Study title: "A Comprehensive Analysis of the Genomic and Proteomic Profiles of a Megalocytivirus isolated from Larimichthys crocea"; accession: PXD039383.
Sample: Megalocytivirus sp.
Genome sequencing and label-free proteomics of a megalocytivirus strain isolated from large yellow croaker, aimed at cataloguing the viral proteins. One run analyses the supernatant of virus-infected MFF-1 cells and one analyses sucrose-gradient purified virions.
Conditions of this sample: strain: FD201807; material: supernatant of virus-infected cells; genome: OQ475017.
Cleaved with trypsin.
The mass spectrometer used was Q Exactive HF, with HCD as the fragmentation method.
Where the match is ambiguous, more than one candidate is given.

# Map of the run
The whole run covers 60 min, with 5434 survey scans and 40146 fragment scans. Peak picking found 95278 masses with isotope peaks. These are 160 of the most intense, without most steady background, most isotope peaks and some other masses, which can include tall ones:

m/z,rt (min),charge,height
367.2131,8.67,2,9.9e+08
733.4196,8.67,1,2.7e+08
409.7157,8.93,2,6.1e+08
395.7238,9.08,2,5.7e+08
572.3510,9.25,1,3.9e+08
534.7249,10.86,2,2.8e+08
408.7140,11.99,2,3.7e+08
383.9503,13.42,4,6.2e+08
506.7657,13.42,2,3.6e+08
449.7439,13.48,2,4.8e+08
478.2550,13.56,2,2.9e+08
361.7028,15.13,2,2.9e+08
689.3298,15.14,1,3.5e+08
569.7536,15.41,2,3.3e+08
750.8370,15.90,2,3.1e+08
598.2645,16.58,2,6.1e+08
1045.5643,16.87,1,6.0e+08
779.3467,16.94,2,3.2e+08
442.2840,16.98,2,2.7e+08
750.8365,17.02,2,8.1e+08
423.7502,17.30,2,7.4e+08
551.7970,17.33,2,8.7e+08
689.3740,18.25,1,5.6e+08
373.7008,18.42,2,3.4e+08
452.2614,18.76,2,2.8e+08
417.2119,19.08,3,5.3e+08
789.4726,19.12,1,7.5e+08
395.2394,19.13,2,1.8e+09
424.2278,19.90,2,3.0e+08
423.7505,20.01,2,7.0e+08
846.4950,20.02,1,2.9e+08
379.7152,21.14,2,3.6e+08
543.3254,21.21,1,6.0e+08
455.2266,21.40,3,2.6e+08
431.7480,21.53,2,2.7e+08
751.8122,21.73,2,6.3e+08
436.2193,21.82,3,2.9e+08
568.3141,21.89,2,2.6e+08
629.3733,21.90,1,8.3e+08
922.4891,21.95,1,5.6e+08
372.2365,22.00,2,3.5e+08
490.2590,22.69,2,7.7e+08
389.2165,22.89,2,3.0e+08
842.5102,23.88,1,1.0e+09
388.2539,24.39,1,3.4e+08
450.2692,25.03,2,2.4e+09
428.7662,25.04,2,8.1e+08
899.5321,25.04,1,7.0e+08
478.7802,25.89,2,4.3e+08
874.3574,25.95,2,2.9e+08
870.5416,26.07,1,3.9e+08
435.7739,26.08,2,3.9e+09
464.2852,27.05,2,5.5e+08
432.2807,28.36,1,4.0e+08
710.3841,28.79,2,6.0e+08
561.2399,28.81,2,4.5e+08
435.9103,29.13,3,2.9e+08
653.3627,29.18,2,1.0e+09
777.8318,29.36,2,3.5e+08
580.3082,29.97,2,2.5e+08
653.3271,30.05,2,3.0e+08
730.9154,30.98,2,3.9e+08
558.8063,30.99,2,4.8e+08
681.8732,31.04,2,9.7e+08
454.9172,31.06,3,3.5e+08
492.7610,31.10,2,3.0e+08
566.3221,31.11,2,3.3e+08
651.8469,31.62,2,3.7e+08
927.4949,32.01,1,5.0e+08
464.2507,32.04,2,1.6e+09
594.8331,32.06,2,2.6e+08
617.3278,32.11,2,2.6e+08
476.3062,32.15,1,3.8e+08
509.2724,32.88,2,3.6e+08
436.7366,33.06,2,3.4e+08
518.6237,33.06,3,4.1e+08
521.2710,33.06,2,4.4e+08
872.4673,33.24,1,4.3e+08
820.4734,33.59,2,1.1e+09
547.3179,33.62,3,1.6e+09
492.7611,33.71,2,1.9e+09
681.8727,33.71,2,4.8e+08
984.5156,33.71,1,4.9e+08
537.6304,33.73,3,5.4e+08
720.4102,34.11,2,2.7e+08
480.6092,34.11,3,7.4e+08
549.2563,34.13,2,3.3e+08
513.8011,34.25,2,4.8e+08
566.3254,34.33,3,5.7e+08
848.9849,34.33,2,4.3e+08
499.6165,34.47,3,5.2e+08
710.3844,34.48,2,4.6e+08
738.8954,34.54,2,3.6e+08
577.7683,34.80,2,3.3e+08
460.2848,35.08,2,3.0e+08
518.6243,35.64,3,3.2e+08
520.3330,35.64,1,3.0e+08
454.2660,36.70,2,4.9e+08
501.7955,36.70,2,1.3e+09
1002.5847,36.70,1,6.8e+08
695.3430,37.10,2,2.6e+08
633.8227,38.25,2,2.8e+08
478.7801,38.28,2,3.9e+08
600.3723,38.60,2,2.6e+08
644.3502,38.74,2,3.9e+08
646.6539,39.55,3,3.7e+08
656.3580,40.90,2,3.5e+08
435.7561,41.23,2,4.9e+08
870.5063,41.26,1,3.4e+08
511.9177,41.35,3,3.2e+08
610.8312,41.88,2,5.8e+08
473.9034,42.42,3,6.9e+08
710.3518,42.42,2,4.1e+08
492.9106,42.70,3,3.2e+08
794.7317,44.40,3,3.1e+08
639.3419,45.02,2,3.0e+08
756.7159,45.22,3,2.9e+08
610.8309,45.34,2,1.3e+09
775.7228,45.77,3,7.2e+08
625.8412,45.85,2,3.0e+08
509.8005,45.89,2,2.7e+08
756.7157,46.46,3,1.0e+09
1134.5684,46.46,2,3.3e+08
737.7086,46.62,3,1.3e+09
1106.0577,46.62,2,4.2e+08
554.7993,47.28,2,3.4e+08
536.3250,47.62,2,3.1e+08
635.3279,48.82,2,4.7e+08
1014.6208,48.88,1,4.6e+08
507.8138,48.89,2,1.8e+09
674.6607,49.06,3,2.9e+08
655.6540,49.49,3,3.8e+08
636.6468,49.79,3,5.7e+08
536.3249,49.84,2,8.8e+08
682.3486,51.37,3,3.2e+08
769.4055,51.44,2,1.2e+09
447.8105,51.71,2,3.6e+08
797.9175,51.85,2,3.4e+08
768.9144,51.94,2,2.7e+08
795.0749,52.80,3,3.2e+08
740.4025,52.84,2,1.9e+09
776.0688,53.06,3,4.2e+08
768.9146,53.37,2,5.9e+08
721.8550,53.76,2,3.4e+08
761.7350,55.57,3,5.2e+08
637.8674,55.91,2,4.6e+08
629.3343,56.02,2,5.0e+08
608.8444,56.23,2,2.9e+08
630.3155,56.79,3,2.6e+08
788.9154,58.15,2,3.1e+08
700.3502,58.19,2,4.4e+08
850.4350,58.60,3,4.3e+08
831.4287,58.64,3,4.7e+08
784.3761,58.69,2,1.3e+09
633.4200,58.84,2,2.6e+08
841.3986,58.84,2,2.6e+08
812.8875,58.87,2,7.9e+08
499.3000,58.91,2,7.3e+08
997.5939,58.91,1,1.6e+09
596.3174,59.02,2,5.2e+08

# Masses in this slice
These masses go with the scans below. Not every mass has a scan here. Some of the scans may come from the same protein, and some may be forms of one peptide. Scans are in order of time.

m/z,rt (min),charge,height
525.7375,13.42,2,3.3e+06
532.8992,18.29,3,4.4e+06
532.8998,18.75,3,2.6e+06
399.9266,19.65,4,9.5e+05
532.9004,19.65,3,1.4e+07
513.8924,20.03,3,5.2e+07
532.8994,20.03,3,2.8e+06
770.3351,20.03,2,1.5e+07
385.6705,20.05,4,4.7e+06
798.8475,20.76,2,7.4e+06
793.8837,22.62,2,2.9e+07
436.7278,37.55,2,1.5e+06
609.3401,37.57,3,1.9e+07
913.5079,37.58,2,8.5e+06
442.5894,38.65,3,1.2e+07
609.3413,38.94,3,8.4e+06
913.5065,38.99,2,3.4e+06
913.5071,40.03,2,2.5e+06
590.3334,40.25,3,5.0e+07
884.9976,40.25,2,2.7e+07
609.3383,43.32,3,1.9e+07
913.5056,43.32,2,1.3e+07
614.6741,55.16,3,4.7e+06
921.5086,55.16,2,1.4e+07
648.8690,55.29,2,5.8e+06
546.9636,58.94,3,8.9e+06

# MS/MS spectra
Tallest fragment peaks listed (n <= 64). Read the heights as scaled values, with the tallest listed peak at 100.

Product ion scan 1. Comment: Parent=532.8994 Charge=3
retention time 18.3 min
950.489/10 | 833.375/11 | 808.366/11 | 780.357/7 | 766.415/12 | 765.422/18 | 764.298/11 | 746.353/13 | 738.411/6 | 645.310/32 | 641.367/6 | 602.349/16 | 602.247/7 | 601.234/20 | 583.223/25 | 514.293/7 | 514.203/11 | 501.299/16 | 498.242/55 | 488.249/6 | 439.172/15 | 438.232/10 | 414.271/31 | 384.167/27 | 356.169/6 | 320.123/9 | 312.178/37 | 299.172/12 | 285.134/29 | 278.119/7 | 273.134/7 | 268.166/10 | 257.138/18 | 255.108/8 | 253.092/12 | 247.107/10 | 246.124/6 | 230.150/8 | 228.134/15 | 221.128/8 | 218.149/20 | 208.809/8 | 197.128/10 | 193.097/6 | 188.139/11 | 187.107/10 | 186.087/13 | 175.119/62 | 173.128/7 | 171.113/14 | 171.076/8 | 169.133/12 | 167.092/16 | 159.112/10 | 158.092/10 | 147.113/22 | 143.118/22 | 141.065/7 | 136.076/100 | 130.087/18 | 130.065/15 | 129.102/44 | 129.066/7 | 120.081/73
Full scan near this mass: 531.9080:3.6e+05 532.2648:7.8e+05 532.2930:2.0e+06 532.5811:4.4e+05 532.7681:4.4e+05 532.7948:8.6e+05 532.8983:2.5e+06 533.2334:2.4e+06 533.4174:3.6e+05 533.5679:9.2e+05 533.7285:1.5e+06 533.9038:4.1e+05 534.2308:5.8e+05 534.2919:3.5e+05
Fragment annotation:
- y1 +R, 175.119
- y2 +H, 312.178
- y4 +GE, 498.242
- y5 +F, 645.310
- y6 +T, 746.353
- b2 +HF, 285.134
- b4 +D(+57.02)G, 514.203
- b5 +S, 601.234
- b6 +Y, 764.298
- y1-NH3, 158.092
- b3-H2O, 439.172
- b5-H2O, 583.223
- a2, 257.138
- int. FD(+57.02), 320.123
- imm F, 120.081
- imm Y, 136.076
Hits: {"HFD(+57.02)GSYSTFGEHR": "70%"}

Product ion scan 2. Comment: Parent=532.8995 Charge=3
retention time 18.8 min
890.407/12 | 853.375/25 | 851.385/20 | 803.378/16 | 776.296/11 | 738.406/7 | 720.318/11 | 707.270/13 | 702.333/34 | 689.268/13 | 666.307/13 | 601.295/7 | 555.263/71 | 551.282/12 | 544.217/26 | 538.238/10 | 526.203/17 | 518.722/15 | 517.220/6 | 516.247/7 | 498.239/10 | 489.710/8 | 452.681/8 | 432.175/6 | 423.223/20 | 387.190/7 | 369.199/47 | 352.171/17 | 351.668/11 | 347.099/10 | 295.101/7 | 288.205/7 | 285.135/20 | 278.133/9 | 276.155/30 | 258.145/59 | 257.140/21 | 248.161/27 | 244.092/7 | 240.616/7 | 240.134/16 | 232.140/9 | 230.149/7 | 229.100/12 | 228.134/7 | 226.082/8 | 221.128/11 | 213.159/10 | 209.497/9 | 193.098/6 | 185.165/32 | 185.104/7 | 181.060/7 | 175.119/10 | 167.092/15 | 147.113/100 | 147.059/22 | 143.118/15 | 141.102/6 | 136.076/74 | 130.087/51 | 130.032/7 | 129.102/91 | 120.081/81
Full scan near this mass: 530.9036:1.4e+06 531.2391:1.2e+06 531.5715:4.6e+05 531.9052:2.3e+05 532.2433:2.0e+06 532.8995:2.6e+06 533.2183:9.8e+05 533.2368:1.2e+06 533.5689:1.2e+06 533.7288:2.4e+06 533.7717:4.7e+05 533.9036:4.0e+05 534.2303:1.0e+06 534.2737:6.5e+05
Fragment annotation:
- y1 +R, 175.119
- y2 +H(+57.02), 369.199
- y2^2+, 185.104
- y3 +E, 498.239
- y4 +G, 555.263
- y4^2+, 278.133
- y5 +F, 702.333
- y5^2+, 351.668
- y6 +T, 803.378
- y7 +S, 890.407
- b2 +HF, 285.135
- b5 +DGS, 544.217
- b6 +Y, 707.270
- y2-NH3, 352.171
- y3-H2O^2+, 240.616
- y4-NH3, 538.238
- y8-NH3^2+, 518.722
- b5-H2O, 526.203
- b6-H2O, 689.268
- b7-H2O, 776.296
- a2, 257.140
- imm F, 120.081
- imm Y, 136.076
Hits: {"HFDGSYSTFGEH(+57.02)R": "70%"}

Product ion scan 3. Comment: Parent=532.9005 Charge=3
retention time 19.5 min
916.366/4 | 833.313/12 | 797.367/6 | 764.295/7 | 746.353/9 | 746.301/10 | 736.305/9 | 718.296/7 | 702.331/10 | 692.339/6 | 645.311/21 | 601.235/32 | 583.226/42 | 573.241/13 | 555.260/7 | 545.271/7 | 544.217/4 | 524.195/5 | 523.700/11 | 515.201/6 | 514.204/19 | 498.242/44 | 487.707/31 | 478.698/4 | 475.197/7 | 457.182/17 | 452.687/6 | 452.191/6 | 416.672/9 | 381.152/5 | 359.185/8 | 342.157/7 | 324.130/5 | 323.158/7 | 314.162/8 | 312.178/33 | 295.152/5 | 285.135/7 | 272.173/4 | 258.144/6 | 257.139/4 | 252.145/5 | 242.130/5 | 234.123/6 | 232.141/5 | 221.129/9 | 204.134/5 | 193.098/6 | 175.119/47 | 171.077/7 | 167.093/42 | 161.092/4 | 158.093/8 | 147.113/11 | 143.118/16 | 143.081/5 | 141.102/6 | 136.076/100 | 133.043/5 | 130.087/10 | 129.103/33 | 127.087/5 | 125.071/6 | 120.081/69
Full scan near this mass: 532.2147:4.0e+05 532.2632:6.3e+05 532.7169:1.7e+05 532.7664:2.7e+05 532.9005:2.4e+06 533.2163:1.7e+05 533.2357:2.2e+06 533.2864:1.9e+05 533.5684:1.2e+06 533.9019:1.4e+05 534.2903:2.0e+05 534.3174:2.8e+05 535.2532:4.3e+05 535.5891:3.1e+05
Fragment annotation:
- y1 +R, 175.119
- y2 +H, 312.178
- y4 +GE, 498.242
- y5 +F, 645.311
- y5^2+, 323.158
- y6 +T, 746.353
- b2 +HF, 285.135
- b3 +D(+57.02), 457.182
- b4 +G, 514.204
- b5 +S, 601.235
- b6 +Y, 764.295
- y1-NH3, 158.093
- y2-NH3, 295.152
- b5-H2O, 583.226
- b7-H2O, 833.313
- a2, 257.139
- a5, 573.241
- a6, 736.305
- int. GEH, 324.130
- imm F, 120.081
- imm Y, 136.076
Hits: {"HFD(+57.02)GSYSTFGEHR": "25%", "H(+57.02)FDGSYSTFGEHR": "25%", "(+57.02)-HFDGSYSTFGEHR": "20%"}
The site of the modification is ambiguous.

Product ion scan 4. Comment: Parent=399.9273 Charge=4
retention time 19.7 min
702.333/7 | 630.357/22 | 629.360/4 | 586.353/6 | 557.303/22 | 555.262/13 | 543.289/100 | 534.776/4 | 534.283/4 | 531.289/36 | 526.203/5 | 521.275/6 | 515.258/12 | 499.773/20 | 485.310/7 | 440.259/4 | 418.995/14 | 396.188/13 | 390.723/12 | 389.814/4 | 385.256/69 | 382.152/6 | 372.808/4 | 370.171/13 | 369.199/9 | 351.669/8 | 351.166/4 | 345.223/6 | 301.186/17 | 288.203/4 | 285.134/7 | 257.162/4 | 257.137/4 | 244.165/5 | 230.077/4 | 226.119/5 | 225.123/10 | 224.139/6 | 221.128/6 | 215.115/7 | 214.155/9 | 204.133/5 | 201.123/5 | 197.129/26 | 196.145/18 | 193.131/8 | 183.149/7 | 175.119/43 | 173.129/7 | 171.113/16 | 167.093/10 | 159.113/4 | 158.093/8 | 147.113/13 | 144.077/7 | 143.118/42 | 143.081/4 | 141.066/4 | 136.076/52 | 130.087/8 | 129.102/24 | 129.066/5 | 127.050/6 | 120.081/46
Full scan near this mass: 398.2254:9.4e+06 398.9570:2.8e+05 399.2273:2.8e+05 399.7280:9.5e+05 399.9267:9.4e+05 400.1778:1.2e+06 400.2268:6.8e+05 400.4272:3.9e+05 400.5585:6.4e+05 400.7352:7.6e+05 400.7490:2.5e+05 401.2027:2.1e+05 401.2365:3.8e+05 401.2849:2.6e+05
Fragment annotation:
- y1 +R, 175.119
- y2 +H(+57.02), 369.199
- y4 +GE, 555.262
- y5 +F, 702.333
- y5^2+, 351.669
- b2 +HF, 285.134
- y1-NH3, 158.093
- b3-H2O, 382.152
- b5-H2O, 526.203
- a2, 257.137
- imm F, 120.081
- imm Y, 136.076
Hits: {"HFDGSYSTFGEH(+57.02)R": "40%"}

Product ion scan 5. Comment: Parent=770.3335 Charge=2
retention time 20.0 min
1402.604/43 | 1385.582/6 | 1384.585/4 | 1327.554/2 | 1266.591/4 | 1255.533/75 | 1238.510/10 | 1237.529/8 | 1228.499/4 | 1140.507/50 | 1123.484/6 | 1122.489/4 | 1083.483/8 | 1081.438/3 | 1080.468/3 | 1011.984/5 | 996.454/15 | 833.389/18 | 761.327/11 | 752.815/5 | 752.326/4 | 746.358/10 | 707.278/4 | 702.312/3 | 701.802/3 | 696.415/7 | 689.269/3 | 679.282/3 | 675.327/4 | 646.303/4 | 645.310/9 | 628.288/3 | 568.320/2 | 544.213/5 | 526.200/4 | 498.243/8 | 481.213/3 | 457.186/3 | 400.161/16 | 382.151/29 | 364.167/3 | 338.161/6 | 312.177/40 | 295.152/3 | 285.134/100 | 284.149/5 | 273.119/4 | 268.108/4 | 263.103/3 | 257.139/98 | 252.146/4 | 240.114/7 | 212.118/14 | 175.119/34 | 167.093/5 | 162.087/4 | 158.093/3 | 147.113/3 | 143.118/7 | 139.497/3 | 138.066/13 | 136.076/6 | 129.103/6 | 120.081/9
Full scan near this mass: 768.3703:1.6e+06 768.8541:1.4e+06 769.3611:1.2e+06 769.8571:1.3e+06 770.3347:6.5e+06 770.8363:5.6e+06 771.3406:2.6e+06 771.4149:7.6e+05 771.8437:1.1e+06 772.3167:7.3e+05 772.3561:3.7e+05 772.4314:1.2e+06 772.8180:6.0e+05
Fragment annotation:
- y1 +R, 175.119
- y2 +H, 312.177
- y4 +GE, 498.243
- y5 +F, 645.310
- y6 +T, 746.358
- y7 +S, 833.389
- y8 +Y, 996.454
- y9 +S, 1083.483
- y10 +G, 1140.507
- y11 +D, 1255.533
- y12 +F, 1402.604
- y12^2+, 701.802
- b2 +HF, 285.134
- b3 +D, 400.161
- b4 +G, 457.186
- b5 +S, 544.213
- b6 +Y, 707.278
- b11, 1228.499
- y1-NH3, 158.093
- y2-NH3, 295.152
- y4-NH3, 481.213
- y5-NH3, 628.288
- y10-H2O, 1122.489
- y10-NH3, 1123.484
- y11-H2O, 1237.529
- y11-NH3, 1238.510
- y12-H2O, 1384.585
- y12-NH3, 1385.582
- b3-H2O, 382.151
- b5-H2O, 526.200
- b6-H2O, 689.269
- b10-H2O, 1081.438
- a2, 257.139
- a6, 679.282
- precursor-H2O^2+, 761.327
- int. FD, 263.103
- imm F, 120.081
- imm Y, 136.076
Hits: {"HFDGSYSTFGEHR": "99%"}

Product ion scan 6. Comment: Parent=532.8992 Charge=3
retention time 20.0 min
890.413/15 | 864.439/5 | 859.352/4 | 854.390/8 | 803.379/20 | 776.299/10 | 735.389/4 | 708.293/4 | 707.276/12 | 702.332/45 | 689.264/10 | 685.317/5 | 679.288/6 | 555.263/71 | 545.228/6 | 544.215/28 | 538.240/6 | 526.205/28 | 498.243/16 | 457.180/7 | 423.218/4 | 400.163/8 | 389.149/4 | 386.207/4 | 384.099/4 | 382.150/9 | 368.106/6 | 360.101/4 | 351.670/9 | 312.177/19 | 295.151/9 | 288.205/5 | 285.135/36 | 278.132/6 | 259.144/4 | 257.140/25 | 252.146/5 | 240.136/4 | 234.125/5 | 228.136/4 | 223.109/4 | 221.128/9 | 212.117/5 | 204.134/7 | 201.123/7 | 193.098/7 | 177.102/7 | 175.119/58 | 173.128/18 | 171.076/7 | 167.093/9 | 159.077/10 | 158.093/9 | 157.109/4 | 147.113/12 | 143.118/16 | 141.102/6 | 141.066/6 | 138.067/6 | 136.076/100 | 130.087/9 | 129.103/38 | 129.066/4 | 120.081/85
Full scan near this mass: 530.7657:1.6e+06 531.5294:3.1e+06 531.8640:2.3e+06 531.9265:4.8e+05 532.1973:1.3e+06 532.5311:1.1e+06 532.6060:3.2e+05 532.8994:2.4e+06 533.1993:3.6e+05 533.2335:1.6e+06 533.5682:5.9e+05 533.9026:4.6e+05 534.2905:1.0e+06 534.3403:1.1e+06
Against scan 5, the neutral mass is about 57.02 Da heavier. The peaks in common include scan 5's b2, b3, b4, b5, b6, y1 and y2. Shifted by that mass: that scan's y4 to 555.263, y5 to 702.332, y6 to 803.379, y7 to 890.413.
Fragment annotation:
- y1 +R, 175.119
- y2 +H, 312.177
- y3 +E(+57.02), 498.243
- y4 +G, 555.263
- y4^2+, 278.132
- y5 +F, 702.332
- y5^2+, 351.670
- y6 +T, 803.379
- y7 +S, 890.413
- b2 +HF, 285.135
- b3 +D, 400.163
- b4 +G, 457.180
- b5 +S, 544.215
- b6 +Y, 707.276
- y1-H2O, 157.109
- y1-NH3, 158.093
- y2-NH3, 295.151
- y4-NH3, 538.240
- b3-H2O, 382.150
- b5-H2O, 526.205
- b6-H2O, 689.264
- b7-H2O, 776.299
- a2, 257.140
- a6, 679.288
- imm F, 120.081
- imm Y, 136.076
Hits: {"HFDGSYSTFGE(+57.02)HR": "90%"}

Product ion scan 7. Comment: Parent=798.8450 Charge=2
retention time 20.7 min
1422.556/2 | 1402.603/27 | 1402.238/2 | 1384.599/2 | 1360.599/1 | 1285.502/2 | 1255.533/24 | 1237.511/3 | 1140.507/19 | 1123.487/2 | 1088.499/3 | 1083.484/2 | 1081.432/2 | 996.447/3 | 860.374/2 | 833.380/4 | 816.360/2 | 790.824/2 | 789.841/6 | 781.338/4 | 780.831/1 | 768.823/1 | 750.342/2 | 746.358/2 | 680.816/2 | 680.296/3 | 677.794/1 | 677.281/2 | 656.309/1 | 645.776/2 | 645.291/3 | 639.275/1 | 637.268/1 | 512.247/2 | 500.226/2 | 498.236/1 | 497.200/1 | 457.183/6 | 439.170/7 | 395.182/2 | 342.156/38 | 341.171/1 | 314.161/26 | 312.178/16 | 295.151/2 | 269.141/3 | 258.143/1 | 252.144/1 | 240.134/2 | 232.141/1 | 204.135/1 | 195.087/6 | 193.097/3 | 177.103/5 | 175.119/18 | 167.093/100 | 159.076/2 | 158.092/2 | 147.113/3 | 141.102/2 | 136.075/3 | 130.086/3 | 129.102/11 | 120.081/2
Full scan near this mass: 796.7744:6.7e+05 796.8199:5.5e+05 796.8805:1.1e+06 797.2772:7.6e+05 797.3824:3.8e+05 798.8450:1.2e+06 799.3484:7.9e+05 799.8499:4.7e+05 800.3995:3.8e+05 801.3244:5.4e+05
Compared with scan 5, the neutral mass is about 57.02 Da heavier. Shared peaks include scan 5's y2, y4, y6, y8, y9, y10, y11 and y12. Shifted by that mass: scan 5's b2 to 342.156, b3 to 457.183, b11 to 1285.502.
Fragment annotation:
- y1 +R, 175.119
- y2 +H, 312.178
- y4 +GE, 498.236
- y6 +TF, 746.358
- y8 +YS, 996.447
- y9 +S, 1083.484
- y10 +G, 1140.507
- y11 +D, 1255.533
- y12 +F, 1402.603
- b2 +H(+57.02)F, 342.156
- b3 +D, 457.183
- b11, 1285.502
- y1-NH3, 158.092
- y2-NH3, 295.151
- y7-NH3, 816.360
- y10-NH3, 1123.487
- y11-H2O, 1237.511
- y12-H2O, 1384.599
- b3-H2O, 439.170
- b9-H2O, 1081.432
- a1, 167.093
- a2, 314.161
- precursor-H2O^2+, 789.841
- imm F, 120.081
- imm Y, 136.075
Hits: {"H(+57.02)FDGSYSTFGEHR": "80%", "(+57.02)-HFDGSYSTFGEHR": "10%"}
The site of the modification is ambiguous.

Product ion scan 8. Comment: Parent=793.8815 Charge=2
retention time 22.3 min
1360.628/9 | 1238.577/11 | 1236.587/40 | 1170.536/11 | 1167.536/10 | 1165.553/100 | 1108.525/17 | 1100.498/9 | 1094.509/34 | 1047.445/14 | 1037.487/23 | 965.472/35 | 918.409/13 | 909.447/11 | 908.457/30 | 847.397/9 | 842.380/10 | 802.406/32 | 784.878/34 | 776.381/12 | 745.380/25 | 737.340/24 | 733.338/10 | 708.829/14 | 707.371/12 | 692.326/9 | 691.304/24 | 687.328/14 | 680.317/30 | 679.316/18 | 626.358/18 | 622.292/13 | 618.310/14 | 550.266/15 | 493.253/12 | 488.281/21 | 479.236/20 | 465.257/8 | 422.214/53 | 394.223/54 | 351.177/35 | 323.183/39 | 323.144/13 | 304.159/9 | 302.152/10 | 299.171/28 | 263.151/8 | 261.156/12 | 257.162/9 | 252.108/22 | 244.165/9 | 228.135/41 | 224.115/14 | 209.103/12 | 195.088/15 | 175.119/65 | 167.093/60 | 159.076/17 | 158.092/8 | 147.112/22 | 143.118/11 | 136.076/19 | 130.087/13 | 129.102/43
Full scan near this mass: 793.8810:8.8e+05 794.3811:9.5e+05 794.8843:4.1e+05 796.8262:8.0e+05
Fragment annotation:
- y1 +R, 175.119
- y2 +E, 304.159
- y4 +AL, 488.281
- y6 +AE(+57.02), 745.380
- y7 +G, 802.406
- y8 +Y, 965.472
- y9 +E, 1094.509
- y10 +A, 1165.553
- y11 +A, 1236.587
- y12^2+ +H, 687.328
- b4, 351.177
- b5 +A, 422.214
- b6 +A, 493.253
- b7 +E, 622.292
- b9 +YG, 842.380
- b12 +AE(+57.02)A, 1170.536
- y1-NH3, 158.092
- a2, 129.102
- a4, 323.183
- a5, 394.223
- a6, 465.257
- precursor-H2O^2+, 784.878
- int. GH-CO, 167.093
- int. GH, 195.088
- int. HA, 209.103
- int. GGH, 252.108
- int. GGHA, 323.144
- imm Y, 136.076
Hits: {"VGGHAAEYGAE(+57.02)ALER": "65%", "VGGHAAE(+57.02)YGAEALER": "5%"}
The site of the modification is ambiguous.

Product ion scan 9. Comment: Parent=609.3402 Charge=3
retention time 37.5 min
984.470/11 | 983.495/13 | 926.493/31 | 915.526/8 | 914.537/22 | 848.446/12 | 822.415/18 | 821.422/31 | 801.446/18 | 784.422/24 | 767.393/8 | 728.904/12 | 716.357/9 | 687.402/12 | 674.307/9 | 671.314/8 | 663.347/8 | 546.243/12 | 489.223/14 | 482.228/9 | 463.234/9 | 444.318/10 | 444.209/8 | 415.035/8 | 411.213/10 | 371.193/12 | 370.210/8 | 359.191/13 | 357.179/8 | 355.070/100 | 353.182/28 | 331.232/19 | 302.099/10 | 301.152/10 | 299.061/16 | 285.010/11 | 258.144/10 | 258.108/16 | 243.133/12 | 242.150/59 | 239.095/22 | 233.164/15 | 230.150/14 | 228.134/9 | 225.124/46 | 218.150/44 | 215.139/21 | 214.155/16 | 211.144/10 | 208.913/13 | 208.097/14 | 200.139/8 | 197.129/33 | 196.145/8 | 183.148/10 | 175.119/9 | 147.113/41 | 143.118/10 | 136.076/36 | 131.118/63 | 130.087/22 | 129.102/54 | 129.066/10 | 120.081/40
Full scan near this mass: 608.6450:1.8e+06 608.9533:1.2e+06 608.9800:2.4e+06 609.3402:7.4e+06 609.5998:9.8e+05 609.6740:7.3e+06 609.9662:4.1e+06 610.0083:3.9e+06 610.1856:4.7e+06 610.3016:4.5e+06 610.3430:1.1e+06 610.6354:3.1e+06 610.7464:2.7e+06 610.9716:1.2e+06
Fragment annotation:
- y1 +K, 147.113
- y2 +A, 218.150
- y3 +L, 331.232
- y4 +L, 444.318
- y6 +NE, 687.402
- y7 +N, 801.446
- y8 +L, 914.537
- y12^2+, 728.904
- b2 +LQ, 242.150
- b3 +Q, 370.210
- y1-H2O, 129.102
- y1-NH3, 130.087
- y2-H2O, 200.139
- y7-NH3, 784.422
- y14-NH3^2+, 848.446
- b2-NH3, 225.124
- b3-NH3, 353.182
- a2, 214.155
- int. NEL, 357.179
- int. QLE, 371.193
Hits: {"LQQLED(+57.02)KLNNELLAK": "40%", "LQQLE(+57.02)DKLNNELLAK": "25%", "LQQLEDK(+57.02)LNNELLAK": "10%"}
The site of the modification is ambiguous.

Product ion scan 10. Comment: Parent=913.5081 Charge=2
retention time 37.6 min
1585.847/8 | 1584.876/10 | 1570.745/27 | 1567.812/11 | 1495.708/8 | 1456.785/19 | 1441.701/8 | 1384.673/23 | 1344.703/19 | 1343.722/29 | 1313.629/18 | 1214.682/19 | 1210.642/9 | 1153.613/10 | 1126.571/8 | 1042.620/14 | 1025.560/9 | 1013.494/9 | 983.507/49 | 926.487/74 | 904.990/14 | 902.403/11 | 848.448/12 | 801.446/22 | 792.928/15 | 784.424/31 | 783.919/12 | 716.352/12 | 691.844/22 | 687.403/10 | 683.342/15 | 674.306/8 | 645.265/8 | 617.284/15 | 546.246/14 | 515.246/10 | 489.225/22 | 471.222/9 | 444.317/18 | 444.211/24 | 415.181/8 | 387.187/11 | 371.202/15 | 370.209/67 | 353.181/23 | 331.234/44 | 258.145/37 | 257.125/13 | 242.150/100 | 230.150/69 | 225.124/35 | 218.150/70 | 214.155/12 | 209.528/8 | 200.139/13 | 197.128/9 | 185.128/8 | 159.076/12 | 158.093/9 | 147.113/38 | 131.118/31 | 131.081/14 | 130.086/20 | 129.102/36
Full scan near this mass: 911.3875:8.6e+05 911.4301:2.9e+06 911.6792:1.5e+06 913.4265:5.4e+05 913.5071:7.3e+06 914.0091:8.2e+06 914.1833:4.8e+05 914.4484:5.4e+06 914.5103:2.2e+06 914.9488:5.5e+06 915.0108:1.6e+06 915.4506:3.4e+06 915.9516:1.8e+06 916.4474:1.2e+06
Fragment annotation:
- y1 +K, 147.113
- y2 +A, 218.150
- y3 +L, 331.234
- y4 +L, 444.317
- y6 +NE, 687.403
- y7 +N, 801.446
- y9 +KL, 1042.620
- y10 +D(+57.02), 1214.682
- y11 +E, 1343.722
- y12 +L, 1456.785
- y13 +Q, 1584.876
- y13^2+, 792.928
- b2 +LQ, 242.150
- b3 +Q, 370.209
- b8, 1025.560
- b11^2+ +NNE, 691.844
- y1-H2O, 129.102
- y1-NH3, 130.086
- y2-H2O, 200.139
- y7-NH3, 784.424
- y13-H2O^2+, 783.919
- y14-NH3^2+, 848.448
- b2-NH3, 225.124
- b3-NH3, 353.181
- b11-NH3^2+, 683.342
- a2, 214.155
- precursor-NH3^2+, 904.990
- int. LA, 185.128
- int. QQ, 257.125
- int. LED(+57.02), 415.181
- int. LNNE, 471.222
Hits: {"LQQLED(+57.02)KLNNELLAK": "85%"}

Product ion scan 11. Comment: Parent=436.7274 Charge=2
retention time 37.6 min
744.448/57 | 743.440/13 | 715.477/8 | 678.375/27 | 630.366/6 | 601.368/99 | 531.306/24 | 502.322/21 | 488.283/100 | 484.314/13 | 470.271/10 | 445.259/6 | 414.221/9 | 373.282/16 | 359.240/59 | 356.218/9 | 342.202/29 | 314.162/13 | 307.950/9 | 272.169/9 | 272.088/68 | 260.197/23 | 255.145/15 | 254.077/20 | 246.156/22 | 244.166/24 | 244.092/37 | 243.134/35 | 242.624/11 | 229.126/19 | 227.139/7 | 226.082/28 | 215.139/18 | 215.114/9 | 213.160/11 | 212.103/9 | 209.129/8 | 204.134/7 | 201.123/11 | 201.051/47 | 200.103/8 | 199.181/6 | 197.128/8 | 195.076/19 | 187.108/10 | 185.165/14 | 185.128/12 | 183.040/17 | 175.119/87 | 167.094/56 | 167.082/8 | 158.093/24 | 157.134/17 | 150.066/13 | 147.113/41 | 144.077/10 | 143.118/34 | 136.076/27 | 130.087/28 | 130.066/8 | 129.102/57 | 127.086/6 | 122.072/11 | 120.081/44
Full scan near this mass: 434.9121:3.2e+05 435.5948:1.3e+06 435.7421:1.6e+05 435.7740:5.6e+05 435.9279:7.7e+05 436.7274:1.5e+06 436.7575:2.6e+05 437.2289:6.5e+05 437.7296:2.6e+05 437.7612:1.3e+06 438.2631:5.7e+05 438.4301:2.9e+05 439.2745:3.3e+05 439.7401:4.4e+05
Fragment annotation:
- y1 +R, 175.119
- y2 +A, 246.156
- y3 +L, 359.240
- y4 +E, 488.283
- y5 +L, 601.368
- b2 +(+27.99)-DG, 201.051
- b3 +A, 272.088
- y1-NH3, 158.093
- y4-H2O, 470.271
- b2-H2O, 183.040
- b3-H2O, 254.077
- a3, 244.092
- int. AL-CO, 157.134
- int. AL, 185.128
- int. LE-CO, 215.139
- int. LE, 243.134
- int. LEL, 356.218
Hits: {"(+27.99)-DGALELAR": "80%"}

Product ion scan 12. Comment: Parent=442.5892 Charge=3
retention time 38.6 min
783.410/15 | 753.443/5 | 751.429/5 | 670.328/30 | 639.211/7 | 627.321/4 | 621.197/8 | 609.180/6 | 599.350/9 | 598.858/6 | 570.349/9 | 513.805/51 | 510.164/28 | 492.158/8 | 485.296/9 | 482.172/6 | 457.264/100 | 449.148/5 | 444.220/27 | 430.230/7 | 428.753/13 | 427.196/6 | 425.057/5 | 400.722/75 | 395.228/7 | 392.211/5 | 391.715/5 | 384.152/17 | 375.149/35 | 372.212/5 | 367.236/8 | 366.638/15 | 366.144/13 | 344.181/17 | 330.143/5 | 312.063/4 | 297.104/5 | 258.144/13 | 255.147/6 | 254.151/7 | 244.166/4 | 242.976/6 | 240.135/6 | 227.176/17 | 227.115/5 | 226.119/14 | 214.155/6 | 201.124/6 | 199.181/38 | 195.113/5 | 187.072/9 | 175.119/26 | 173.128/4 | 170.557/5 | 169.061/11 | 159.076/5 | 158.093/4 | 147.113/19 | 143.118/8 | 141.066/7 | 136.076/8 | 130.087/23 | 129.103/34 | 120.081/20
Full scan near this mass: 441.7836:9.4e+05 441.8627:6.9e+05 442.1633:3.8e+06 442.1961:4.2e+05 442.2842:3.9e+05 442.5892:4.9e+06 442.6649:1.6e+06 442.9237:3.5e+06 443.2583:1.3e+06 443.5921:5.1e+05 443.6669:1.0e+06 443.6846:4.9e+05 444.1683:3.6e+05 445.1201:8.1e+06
Fragment annotation:
- y1 +R, 175.119
- y3 +PD(+57.02), 444.220
- y5^2+ +SR, 344.181
- y6^2+ +L, 400.722
- y7^2+ +L, 457.264
- y8^2+ +L, 513.805
- y9^2+ +L, 570.349
- y10^2+ +G, 598.858
- b2 +EG, 187.072
- y1-NH3, 158.093
- y2-NH3, 330.143
- y3-NH3, 427.196
- y5-NH3, 670.328
- y6-NH3, 783.410
- y6-H2O^2+, 391.715
- y6-NH3^2+, 392.211
- b2-H2O, 169.061
- b4-H2O, 395.228
- a2, 159.076
- int. LS-CO, 173.128
- int. LL-CO, 199.181
- int. LS, 201.124
- int. LL, 227.176
Hits: {"EGLLLLSRPD(+57.02)R": "75%"}

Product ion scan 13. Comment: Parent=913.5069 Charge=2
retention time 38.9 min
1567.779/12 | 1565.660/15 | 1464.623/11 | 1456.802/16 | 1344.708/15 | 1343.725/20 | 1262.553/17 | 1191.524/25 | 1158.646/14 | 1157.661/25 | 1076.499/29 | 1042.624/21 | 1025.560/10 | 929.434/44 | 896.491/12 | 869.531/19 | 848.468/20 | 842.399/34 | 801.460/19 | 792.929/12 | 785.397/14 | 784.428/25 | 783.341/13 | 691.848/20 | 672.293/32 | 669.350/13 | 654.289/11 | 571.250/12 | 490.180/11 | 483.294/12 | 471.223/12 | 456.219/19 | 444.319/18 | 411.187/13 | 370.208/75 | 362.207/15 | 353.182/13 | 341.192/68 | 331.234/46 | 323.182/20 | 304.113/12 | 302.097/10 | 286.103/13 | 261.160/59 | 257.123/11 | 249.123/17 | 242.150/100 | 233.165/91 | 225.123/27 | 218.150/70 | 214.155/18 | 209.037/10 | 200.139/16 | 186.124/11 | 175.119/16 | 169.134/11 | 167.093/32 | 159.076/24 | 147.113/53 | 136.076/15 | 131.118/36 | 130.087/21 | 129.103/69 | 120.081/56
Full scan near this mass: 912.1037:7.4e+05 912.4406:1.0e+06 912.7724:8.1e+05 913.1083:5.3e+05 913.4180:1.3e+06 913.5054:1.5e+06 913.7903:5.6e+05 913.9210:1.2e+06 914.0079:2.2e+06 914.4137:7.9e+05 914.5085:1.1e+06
Same precursor as scan 10. A modification may sit on another residue here, which would move the fragments between the two sites. Shared peaks include scan 10's y1, y2, y3, y4, y9, y11, y12 and y13^2+.
Fragment annotation:
- y1 +K, 147.113
- y2 +A, 218.150
- y3 +L, 331.234
- y4 +L, 444.319
- y9, 1042.624
- y10 +D, 1157.661
- y11 +E(+57.02), 1343.725
- y12 +L, 1456.802
- y13^2+ +Q, 792.929
- b2 +LQ, 242.150
- b3 +Q, 370.208
- b4 +L, 483.294
- b5 +E(+57.02), 669.350
- b8 +DKL, 1025.560
- b11^2+ +NNE, 691.848
- y1-H2O, 129.103
- y1-NH3, 130.087
- y2-H2O, 200.139
- y7-NH3, 784.428
- b2-NH3, 225.123
- b3-NH3, 353.182
- a2, 214.155
- int. LNNE, 471.223
Hits: {"LQQLE(+57.02)DKLNNELLAK": "90%"}

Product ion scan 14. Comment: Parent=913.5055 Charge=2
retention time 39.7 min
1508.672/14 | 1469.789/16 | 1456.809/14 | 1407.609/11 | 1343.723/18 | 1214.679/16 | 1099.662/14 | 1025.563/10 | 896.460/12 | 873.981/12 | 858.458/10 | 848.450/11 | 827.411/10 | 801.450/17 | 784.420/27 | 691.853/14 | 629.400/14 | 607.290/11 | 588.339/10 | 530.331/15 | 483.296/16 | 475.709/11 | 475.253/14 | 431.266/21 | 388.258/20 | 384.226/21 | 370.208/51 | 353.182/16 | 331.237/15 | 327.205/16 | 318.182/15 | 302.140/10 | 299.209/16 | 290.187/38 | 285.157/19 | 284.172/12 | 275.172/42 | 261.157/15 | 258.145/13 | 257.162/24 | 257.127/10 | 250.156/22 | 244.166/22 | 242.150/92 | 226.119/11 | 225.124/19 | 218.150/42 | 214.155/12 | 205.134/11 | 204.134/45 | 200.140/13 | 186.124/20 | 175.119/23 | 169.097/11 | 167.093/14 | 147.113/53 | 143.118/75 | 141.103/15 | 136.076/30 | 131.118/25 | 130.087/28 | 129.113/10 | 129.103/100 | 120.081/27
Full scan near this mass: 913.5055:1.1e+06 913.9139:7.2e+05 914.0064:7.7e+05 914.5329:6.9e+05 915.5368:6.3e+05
Same precursor as scan 13. A modification may sit on another residue here, which would move the fragments between the two sites. Shared peaks include that scan's b4, b8, b11^2+, y1, y2, y3, y11 and y12.
Fragment annotation:
- y1 +K, 147.113
- y2 +A, 218.150
- y3 +L, 331.237
- y7, 801.450
- y9 +K(+57.02)L, 1099.662
- y10 +D, 1214.679
- y11 +E, 1343.723
- y12 +L, 1456.809
- b2 +LQ, 242.150
- b3 +Q, 370.208
- b4 +L, 483.296
- b8, 1025.563
- b11^2+ +NNE, 691.853
- y1-H2O, 129.103
- y1-NH3, 130.087
- y2-H2O, 200.140
- y7-NH3, 784.420
- y14-NH3^2+, 848.450
- b2-NH3, 225.124
- b3-NH3, 353.182
- a2, 214.155
Hits: {"LQQLEDK(+57.02)LNNELLAK": "55%", "LQQLED(+57.02)KLNNELLAK": "15%"}
The site of the modification is ambiguous.

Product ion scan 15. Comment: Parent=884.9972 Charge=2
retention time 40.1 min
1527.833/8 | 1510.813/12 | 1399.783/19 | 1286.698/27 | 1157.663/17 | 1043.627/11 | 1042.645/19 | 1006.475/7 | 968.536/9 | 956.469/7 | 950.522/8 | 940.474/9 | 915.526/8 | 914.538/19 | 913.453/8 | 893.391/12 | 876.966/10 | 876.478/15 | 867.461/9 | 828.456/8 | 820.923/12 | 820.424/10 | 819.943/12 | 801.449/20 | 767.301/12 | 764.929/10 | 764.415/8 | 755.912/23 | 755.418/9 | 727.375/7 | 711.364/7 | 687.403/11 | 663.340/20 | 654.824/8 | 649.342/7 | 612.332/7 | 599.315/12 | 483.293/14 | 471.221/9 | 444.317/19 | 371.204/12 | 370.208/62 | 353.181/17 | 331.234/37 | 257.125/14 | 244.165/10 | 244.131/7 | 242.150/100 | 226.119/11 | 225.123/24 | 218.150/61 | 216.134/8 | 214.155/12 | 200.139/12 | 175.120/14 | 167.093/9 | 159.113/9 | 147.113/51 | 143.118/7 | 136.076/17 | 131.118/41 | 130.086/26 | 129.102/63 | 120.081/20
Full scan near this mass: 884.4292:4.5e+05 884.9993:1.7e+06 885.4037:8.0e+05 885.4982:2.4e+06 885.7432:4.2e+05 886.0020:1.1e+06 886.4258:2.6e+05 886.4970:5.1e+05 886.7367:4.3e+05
Against scan 13, this peptide measures about 57.02 Da lighter. The peaks in common include scan 13's b2, b3, b4, y1, y2, y3, y4 and y10. Shifted by that mass, divided by the ion's charge: that scan's b5 to 612.332, b8 to 968.536, b11^2+ to 663.340, y11 to 1286.698, y12 to 1399.783.
Fragment annotation:
- y1 +K, 147.113
- y2 +A, 218.150
- y3 +L, 331.234
- y4 +L, 444.317
- y6 +NE, 687.403
- y7 +N, 801.449
- y8 +L, 914.538
- y10 +DK, 1157.663
- y11 +E, 1286.698
- y12 +L, 1399.783
- y13 +Q, 1527.833
- y13^2+, 764.415
- y14^2+ +Q, 828.456
- b2 +LQ, 242.150
- b3 +Q, 370.208
- b4 +L, 483.293
- b5 +E, 612.332
- b8 +DKL, 968.536
- b11^2+ +NNE, 663.340
- y1-H2O, 129.102
- y1-NH3, 130.086
- y2-H2O, 200.139
- y13-NH3, 1510.813
- y13-H2O^2+, 755.418
- y13-NH3^2+, 755.912
- y14-NH3^2+, 819.943
- b2-NH3, 225.123
- b3-NH3, 353.181
- b8-H2O, 950.522
- b11-NH3^2+, 654.824
- b12-NH3^2+, 711.364
- a2, 214.155
- precursor-NH3^2+, 876.478
- int. DK-CO, 216.134
- int. DK, 244.131
- int. QQ, 257.125
- int. LNNE, 471.221
Hits: {"LQQLEDKLNNELLAK": "99%"}

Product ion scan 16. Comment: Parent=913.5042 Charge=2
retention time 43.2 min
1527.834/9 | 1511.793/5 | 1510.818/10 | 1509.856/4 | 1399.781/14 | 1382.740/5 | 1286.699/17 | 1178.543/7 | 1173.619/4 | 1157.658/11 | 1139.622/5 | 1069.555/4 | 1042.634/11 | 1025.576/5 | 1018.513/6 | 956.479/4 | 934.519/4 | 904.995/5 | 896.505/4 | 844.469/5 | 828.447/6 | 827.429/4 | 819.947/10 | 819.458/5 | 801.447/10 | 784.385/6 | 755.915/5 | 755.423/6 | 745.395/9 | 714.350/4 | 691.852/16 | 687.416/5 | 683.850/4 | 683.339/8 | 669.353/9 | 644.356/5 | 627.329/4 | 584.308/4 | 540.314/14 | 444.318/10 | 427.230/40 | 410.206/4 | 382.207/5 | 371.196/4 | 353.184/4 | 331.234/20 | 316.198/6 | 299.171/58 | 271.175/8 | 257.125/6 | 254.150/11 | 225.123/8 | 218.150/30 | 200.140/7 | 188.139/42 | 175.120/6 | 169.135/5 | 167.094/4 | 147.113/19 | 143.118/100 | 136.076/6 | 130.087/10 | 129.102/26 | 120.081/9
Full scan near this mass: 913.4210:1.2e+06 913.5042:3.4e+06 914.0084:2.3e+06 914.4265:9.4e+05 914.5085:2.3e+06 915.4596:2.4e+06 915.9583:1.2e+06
Same precursor as scan 13, but 4 min later. A modification may sit on another residue here, which would move the fragments between the two sites. Recurring here: that scan's b5, b11^2+, y1, y2, y3, y4, y9 and y10.
Fragment annotation:
- y1 +K, 147.113
- y2 +A, 218.150
- y3 +L, 331.234
- y4 +L, 444.318
- y7 +NNE, 801.447
- y9 +KL, 1042.634
- y10 +D, 1157.658
- y11 +E, 1286.699
- y12 +L, 1399.781
- y13 +Q, 1527.834
- y14^2+ +Q, 828.447
- b2 +(+57.02)-LQ, 299.171
- b3 +Q, 427.230
- b4 +L, 540.314
- b5 +E, 669.353
- b6 +D, 784.385
- b10^2+, 627.329
- b11^2+ +E, 691.852
- y1-H2O, 129.102
- y1-NH3, 130.087
- y2-H2O, 200.140
- y13-NH3, 1510.818
- y13-H2O^2+, 755.423
- y13-NH3^2+, 755.915
- y14-NH3^2+, 819.947
- b3-NH3, 410.206
- b11-NH3^2+, 683.339
- a1, 143.118
- a2, 271.175
- precursor-NH3^2+, 904.995
- int. QQ, 257.125
- int. QLE-H2O, 353.184
- int. QLE, 371.196
Hits: {"(+57.02)-LQQLEDKLNNELLAK": "85%"}

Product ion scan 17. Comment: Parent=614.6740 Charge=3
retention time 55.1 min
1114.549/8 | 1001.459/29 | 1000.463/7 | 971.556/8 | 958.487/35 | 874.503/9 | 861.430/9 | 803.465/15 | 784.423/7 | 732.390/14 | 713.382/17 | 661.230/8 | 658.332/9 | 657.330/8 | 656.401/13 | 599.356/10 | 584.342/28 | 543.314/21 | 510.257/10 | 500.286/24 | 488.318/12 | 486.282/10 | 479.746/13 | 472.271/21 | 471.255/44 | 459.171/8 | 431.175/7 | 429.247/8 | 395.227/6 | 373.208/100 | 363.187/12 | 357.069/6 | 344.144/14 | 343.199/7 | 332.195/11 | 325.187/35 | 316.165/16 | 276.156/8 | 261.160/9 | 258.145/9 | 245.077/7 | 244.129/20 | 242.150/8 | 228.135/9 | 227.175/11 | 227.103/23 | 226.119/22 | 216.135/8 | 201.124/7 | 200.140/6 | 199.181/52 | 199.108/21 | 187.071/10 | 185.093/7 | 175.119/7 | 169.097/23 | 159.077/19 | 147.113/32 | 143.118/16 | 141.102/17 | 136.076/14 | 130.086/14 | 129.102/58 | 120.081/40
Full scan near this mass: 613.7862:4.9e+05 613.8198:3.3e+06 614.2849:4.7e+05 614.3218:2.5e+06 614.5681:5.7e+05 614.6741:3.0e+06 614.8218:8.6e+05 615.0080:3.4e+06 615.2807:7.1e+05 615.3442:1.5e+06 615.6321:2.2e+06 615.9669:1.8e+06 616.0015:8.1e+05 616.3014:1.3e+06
Fragment annotation:
- y1 +K, 147.113
- y2 +E, 276.156
- y3 +P, 373.208
- y5 +AV, 543.314
- y6 +L, 656.401
- y7 +F, 803.465
- y8 +A, 874.503
- y9 +P, 971.556
- y9^2+, 486.282
- b2 +(+57.02)-VS, 244.129
- b3 +V, 343.199
- b4 +Q, 471.255
- b5 +L, 584.342
- b6 +E, 713.382
- b7 +A, 784.423
- y1-NH3, 130.086
- y2-H2O, 258.145
- b2-H2O, 226.119
- b3-H2O, 325.187
- a1, 129.102
- a2, 216.135
- int. PA-CO, 141.102
- int. AS, 159.077
- int. PA, 169.097
- int. SP, 185.093
- int. PE-CO, 199.108
- int. VQ-CO, 200.140
- int. PE, 227.103
- int. VQ, 228.135
- int. QL, 242.150
- int. FL, 261.160
- int. PAF, 316.165
- int. AFL, 332.195
- int. PAFL, 429.247
- int. PAFLA, 500.286
- int. PAFLAV, 599.356
- imm F, 120.081
Hits: {"(+57.02)-VSVQLEASPAFLAVPEK": "75%"}

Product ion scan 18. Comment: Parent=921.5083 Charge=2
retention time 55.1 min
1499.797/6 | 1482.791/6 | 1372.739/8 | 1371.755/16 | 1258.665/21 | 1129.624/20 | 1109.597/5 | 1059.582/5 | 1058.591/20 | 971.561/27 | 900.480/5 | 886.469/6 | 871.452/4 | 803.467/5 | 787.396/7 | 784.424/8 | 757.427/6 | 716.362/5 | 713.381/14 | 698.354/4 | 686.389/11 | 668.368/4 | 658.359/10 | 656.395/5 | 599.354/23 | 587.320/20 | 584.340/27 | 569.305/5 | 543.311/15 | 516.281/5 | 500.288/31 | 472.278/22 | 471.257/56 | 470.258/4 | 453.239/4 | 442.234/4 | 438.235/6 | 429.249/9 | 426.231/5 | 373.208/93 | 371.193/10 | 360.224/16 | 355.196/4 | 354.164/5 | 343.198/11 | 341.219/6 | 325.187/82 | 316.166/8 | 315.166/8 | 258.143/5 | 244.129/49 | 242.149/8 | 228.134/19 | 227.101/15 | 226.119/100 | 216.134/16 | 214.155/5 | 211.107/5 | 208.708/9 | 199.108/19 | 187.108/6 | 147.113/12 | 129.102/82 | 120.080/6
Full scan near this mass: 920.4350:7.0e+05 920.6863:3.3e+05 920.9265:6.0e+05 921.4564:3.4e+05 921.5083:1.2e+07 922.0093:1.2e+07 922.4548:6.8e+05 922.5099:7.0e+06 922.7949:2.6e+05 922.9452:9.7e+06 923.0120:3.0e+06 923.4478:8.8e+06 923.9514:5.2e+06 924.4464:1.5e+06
Fragment annotation:
- y1 +K, 147.113
- y3 +PE, 373.208
- y4 +V, 472.278
- y5 +A, 543.311
- y6 +L, 656.395
- y7 +F, 803.467
- y9 +PA, 971.561
- y10 +S, 1058.591
- y11 +A, 1129.624
- y12 +E, 1258.665
- y13 +L, 1371.755
- y13^2+, 686.389
- y14 +Q, 1499.797
- b2 +(+57.02)-VS, 244.129
- b3 +V, 343.198
- b4 +Q, 471.257
- b5 +L, 584.340
- b6 +E, 713.381
- b7 +A, 784.424
- b8 +S, 871.452
- y2-H2O, 258.143
- y3-H2O, 355.196
- y14-NH3, 1482.791
- b2-H2O, 226.119
- b3-H2O, 325.187
- a1, 129.102
- a2, 216.134
- int. SV, 187.108
- int. PE-CO, 199.108
- int. QL-CO, 214.155
- int. PE, 227.101
- int. VQ, 228.134
- int. QL, 242.149
- int. SVQ, 315.166
- int. PAF, 316.166
- int. VQL, 341.219
- int. QLE, 371.193
- int. PAFL, 429.249
- int. VQLE, 470.258
- int. PAFLA, 500.288
- int. PAFLAV, 599.354
- imm F, 120.080
Hits: {"(+57.02)-VSVQLEASPAFLAVPEK": "75%"}

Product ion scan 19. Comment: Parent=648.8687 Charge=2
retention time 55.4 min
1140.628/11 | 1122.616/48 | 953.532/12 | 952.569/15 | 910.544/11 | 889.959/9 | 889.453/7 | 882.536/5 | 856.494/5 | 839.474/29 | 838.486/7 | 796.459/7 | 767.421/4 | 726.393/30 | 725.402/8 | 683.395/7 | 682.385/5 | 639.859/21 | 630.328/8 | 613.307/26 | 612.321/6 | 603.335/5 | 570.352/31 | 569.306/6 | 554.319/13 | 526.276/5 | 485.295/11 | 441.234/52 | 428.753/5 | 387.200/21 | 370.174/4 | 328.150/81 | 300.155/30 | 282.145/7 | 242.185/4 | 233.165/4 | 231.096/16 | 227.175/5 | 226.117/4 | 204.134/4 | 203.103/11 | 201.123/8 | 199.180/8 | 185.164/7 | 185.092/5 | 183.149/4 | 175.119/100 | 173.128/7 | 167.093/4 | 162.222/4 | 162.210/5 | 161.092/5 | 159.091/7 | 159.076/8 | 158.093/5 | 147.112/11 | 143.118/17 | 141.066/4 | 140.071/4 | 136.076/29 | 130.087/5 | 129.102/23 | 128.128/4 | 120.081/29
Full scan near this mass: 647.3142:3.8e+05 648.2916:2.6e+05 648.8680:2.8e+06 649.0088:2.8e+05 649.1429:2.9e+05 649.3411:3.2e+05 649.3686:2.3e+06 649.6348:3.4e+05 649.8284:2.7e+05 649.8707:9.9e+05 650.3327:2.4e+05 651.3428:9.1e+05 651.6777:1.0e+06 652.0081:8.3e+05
Fragment annotation:
- y1 +R, 175.119
- y3 +PD, 387.200
- y5 +SR, 630.328
- y7 +LL, 856.494
- y7^2+, 428.753
- y8^2+ +L, 485.295
- y10^2+ +GL, 570.352
- b3 +(+27.99)-EGL, 328.150
- b4 +L, 441.234
- b5 +L, 554.319
- b8 +LSR, 910.544
- b10 +PD, 1122.616
- y1-NH3, 158.093
- y3-NH3, 370.174
- y4-NH3, 526.276
- y5-H2O, 612.321
- y5-NH3, 613.307
- y6-H2O, 725.402
- y6-NH3, 726.393
- y7-H2O, 838.486
- y7-NH3, 839.474
- a3, 300.155
- a8, 882.536
- precursor-H2O^2+, 639.859
- int. LS-CO, 173.128
- int. LL-CO, 199.180
- int. LS, 201.123
- int. LL, 227.175
Hits: {"(+27.99)-EGLLLLSRPDR": "90%"}

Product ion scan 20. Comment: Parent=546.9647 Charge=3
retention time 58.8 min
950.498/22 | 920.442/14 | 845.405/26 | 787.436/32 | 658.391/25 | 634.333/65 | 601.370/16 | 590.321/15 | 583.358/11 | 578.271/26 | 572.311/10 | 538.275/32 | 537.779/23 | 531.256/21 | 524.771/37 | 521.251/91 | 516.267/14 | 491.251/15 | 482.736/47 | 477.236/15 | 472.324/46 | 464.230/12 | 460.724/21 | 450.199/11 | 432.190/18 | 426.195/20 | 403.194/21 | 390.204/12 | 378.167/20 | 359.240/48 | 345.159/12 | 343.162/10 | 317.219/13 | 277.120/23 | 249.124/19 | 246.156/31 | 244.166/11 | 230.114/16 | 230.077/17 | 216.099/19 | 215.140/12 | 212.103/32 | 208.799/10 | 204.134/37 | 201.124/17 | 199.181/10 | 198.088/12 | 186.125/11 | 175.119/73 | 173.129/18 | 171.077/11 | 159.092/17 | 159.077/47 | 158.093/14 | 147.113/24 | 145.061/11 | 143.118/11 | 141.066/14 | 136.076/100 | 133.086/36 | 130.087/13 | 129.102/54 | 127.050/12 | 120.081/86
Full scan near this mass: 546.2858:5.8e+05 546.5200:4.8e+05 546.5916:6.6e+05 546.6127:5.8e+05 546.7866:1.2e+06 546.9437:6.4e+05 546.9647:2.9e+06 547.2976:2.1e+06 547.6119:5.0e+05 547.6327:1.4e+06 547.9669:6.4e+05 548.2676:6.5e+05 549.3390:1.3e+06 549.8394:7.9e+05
Fragment annotation:
- y1 +R, 175.119
- y2 +A, 246.156
- y3 +L, 359.240
- y4 +L, 472.324
- y5 +E, 601.370
- y6 +E(+57.02), 787.436
- y7 +Y, 950.498
- b2 +VT, 201.124
- b4 +FE, 477.236
- b5 +L, 590.321
- y1-NH3, 158.093
- y5-H2O, 583.358
- b5-H2O, 572.311
- a2, 173.129
- int. TFE, 378.167
- int. FEL, 390.204
- int. TFEL, 491.251
- imm F, 120.081
- imm Y, 136.076
Hits: {"VTFELVYE(+57.02)ELLAR": "65%", "VTFELVYEE(+57.02)LLAR": "10%"}
The site of the modification is ambiguous.

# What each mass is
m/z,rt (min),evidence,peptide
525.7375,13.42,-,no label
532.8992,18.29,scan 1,HFD(+57.02)GSYSTFGEHR (uncertain)
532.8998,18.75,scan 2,HFDGSYSTFGEH(+57.02)R (uncertain)
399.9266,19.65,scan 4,HFDGSYSTFGEH(+57.02)R (only a guess)
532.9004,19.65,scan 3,HFD(+57.02)GSYSTFGEHR (only a guess)
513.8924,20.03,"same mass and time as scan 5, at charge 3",HFDGSYSTFGEHR
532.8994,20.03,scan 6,HFDGSYSTFGE(+57.02)HR
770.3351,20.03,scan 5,HFDGSYSTFGEHR
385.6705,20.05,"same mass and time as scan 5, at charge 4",HFDGSYSTFGEHR
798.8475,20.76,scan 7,H(+57.02)FDGSYSTFGEHR (site uncertain)
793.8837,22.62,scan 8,VGGHAAEYGAE(+57.02)ALER (uncertain)
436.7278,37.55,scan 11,(+27.99)-DGALELAR (uncertain)
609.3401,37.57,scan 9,LQQLED(+57.02)KLNNELLAK (only a guess)
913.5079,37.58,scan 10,LQQLED(+57.02)KLNNELLAK
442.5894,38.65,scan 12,EGLLLLSRPD(+57.02)R (uncertain)
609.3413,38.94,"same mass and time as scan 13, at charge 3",LQQLE(+57.02)DKLNNELLAK
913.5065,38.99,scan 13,LQQLE(+57.02)DKLNNELLAK
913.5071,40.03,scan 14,LQQLEDK(+57.02)LNNELLAK (uncertain)
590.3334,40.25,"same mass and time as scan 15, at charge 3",LQQLEDKLNNELLAK
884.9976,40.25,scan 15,LQQLEDKLNNELLAK
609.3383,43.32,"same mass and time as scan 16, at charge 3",(+57.02)-LQQLEDKLNNELLAK
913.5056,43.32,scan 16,(+57.02)-LQQLEDKLNNELLAK
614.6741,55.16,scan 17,(+57.02)-VSVQLEASPAFLAVPEK (uncertain)
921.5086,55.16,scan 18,(+57.02)-VSVQLEASPAFLAVPEK (uncertain)
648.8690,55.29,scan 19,(+27.99)-EGLLLLSRPDR
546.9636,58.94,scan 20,VTFELVYE(+57.02)ELLAR (uncertain)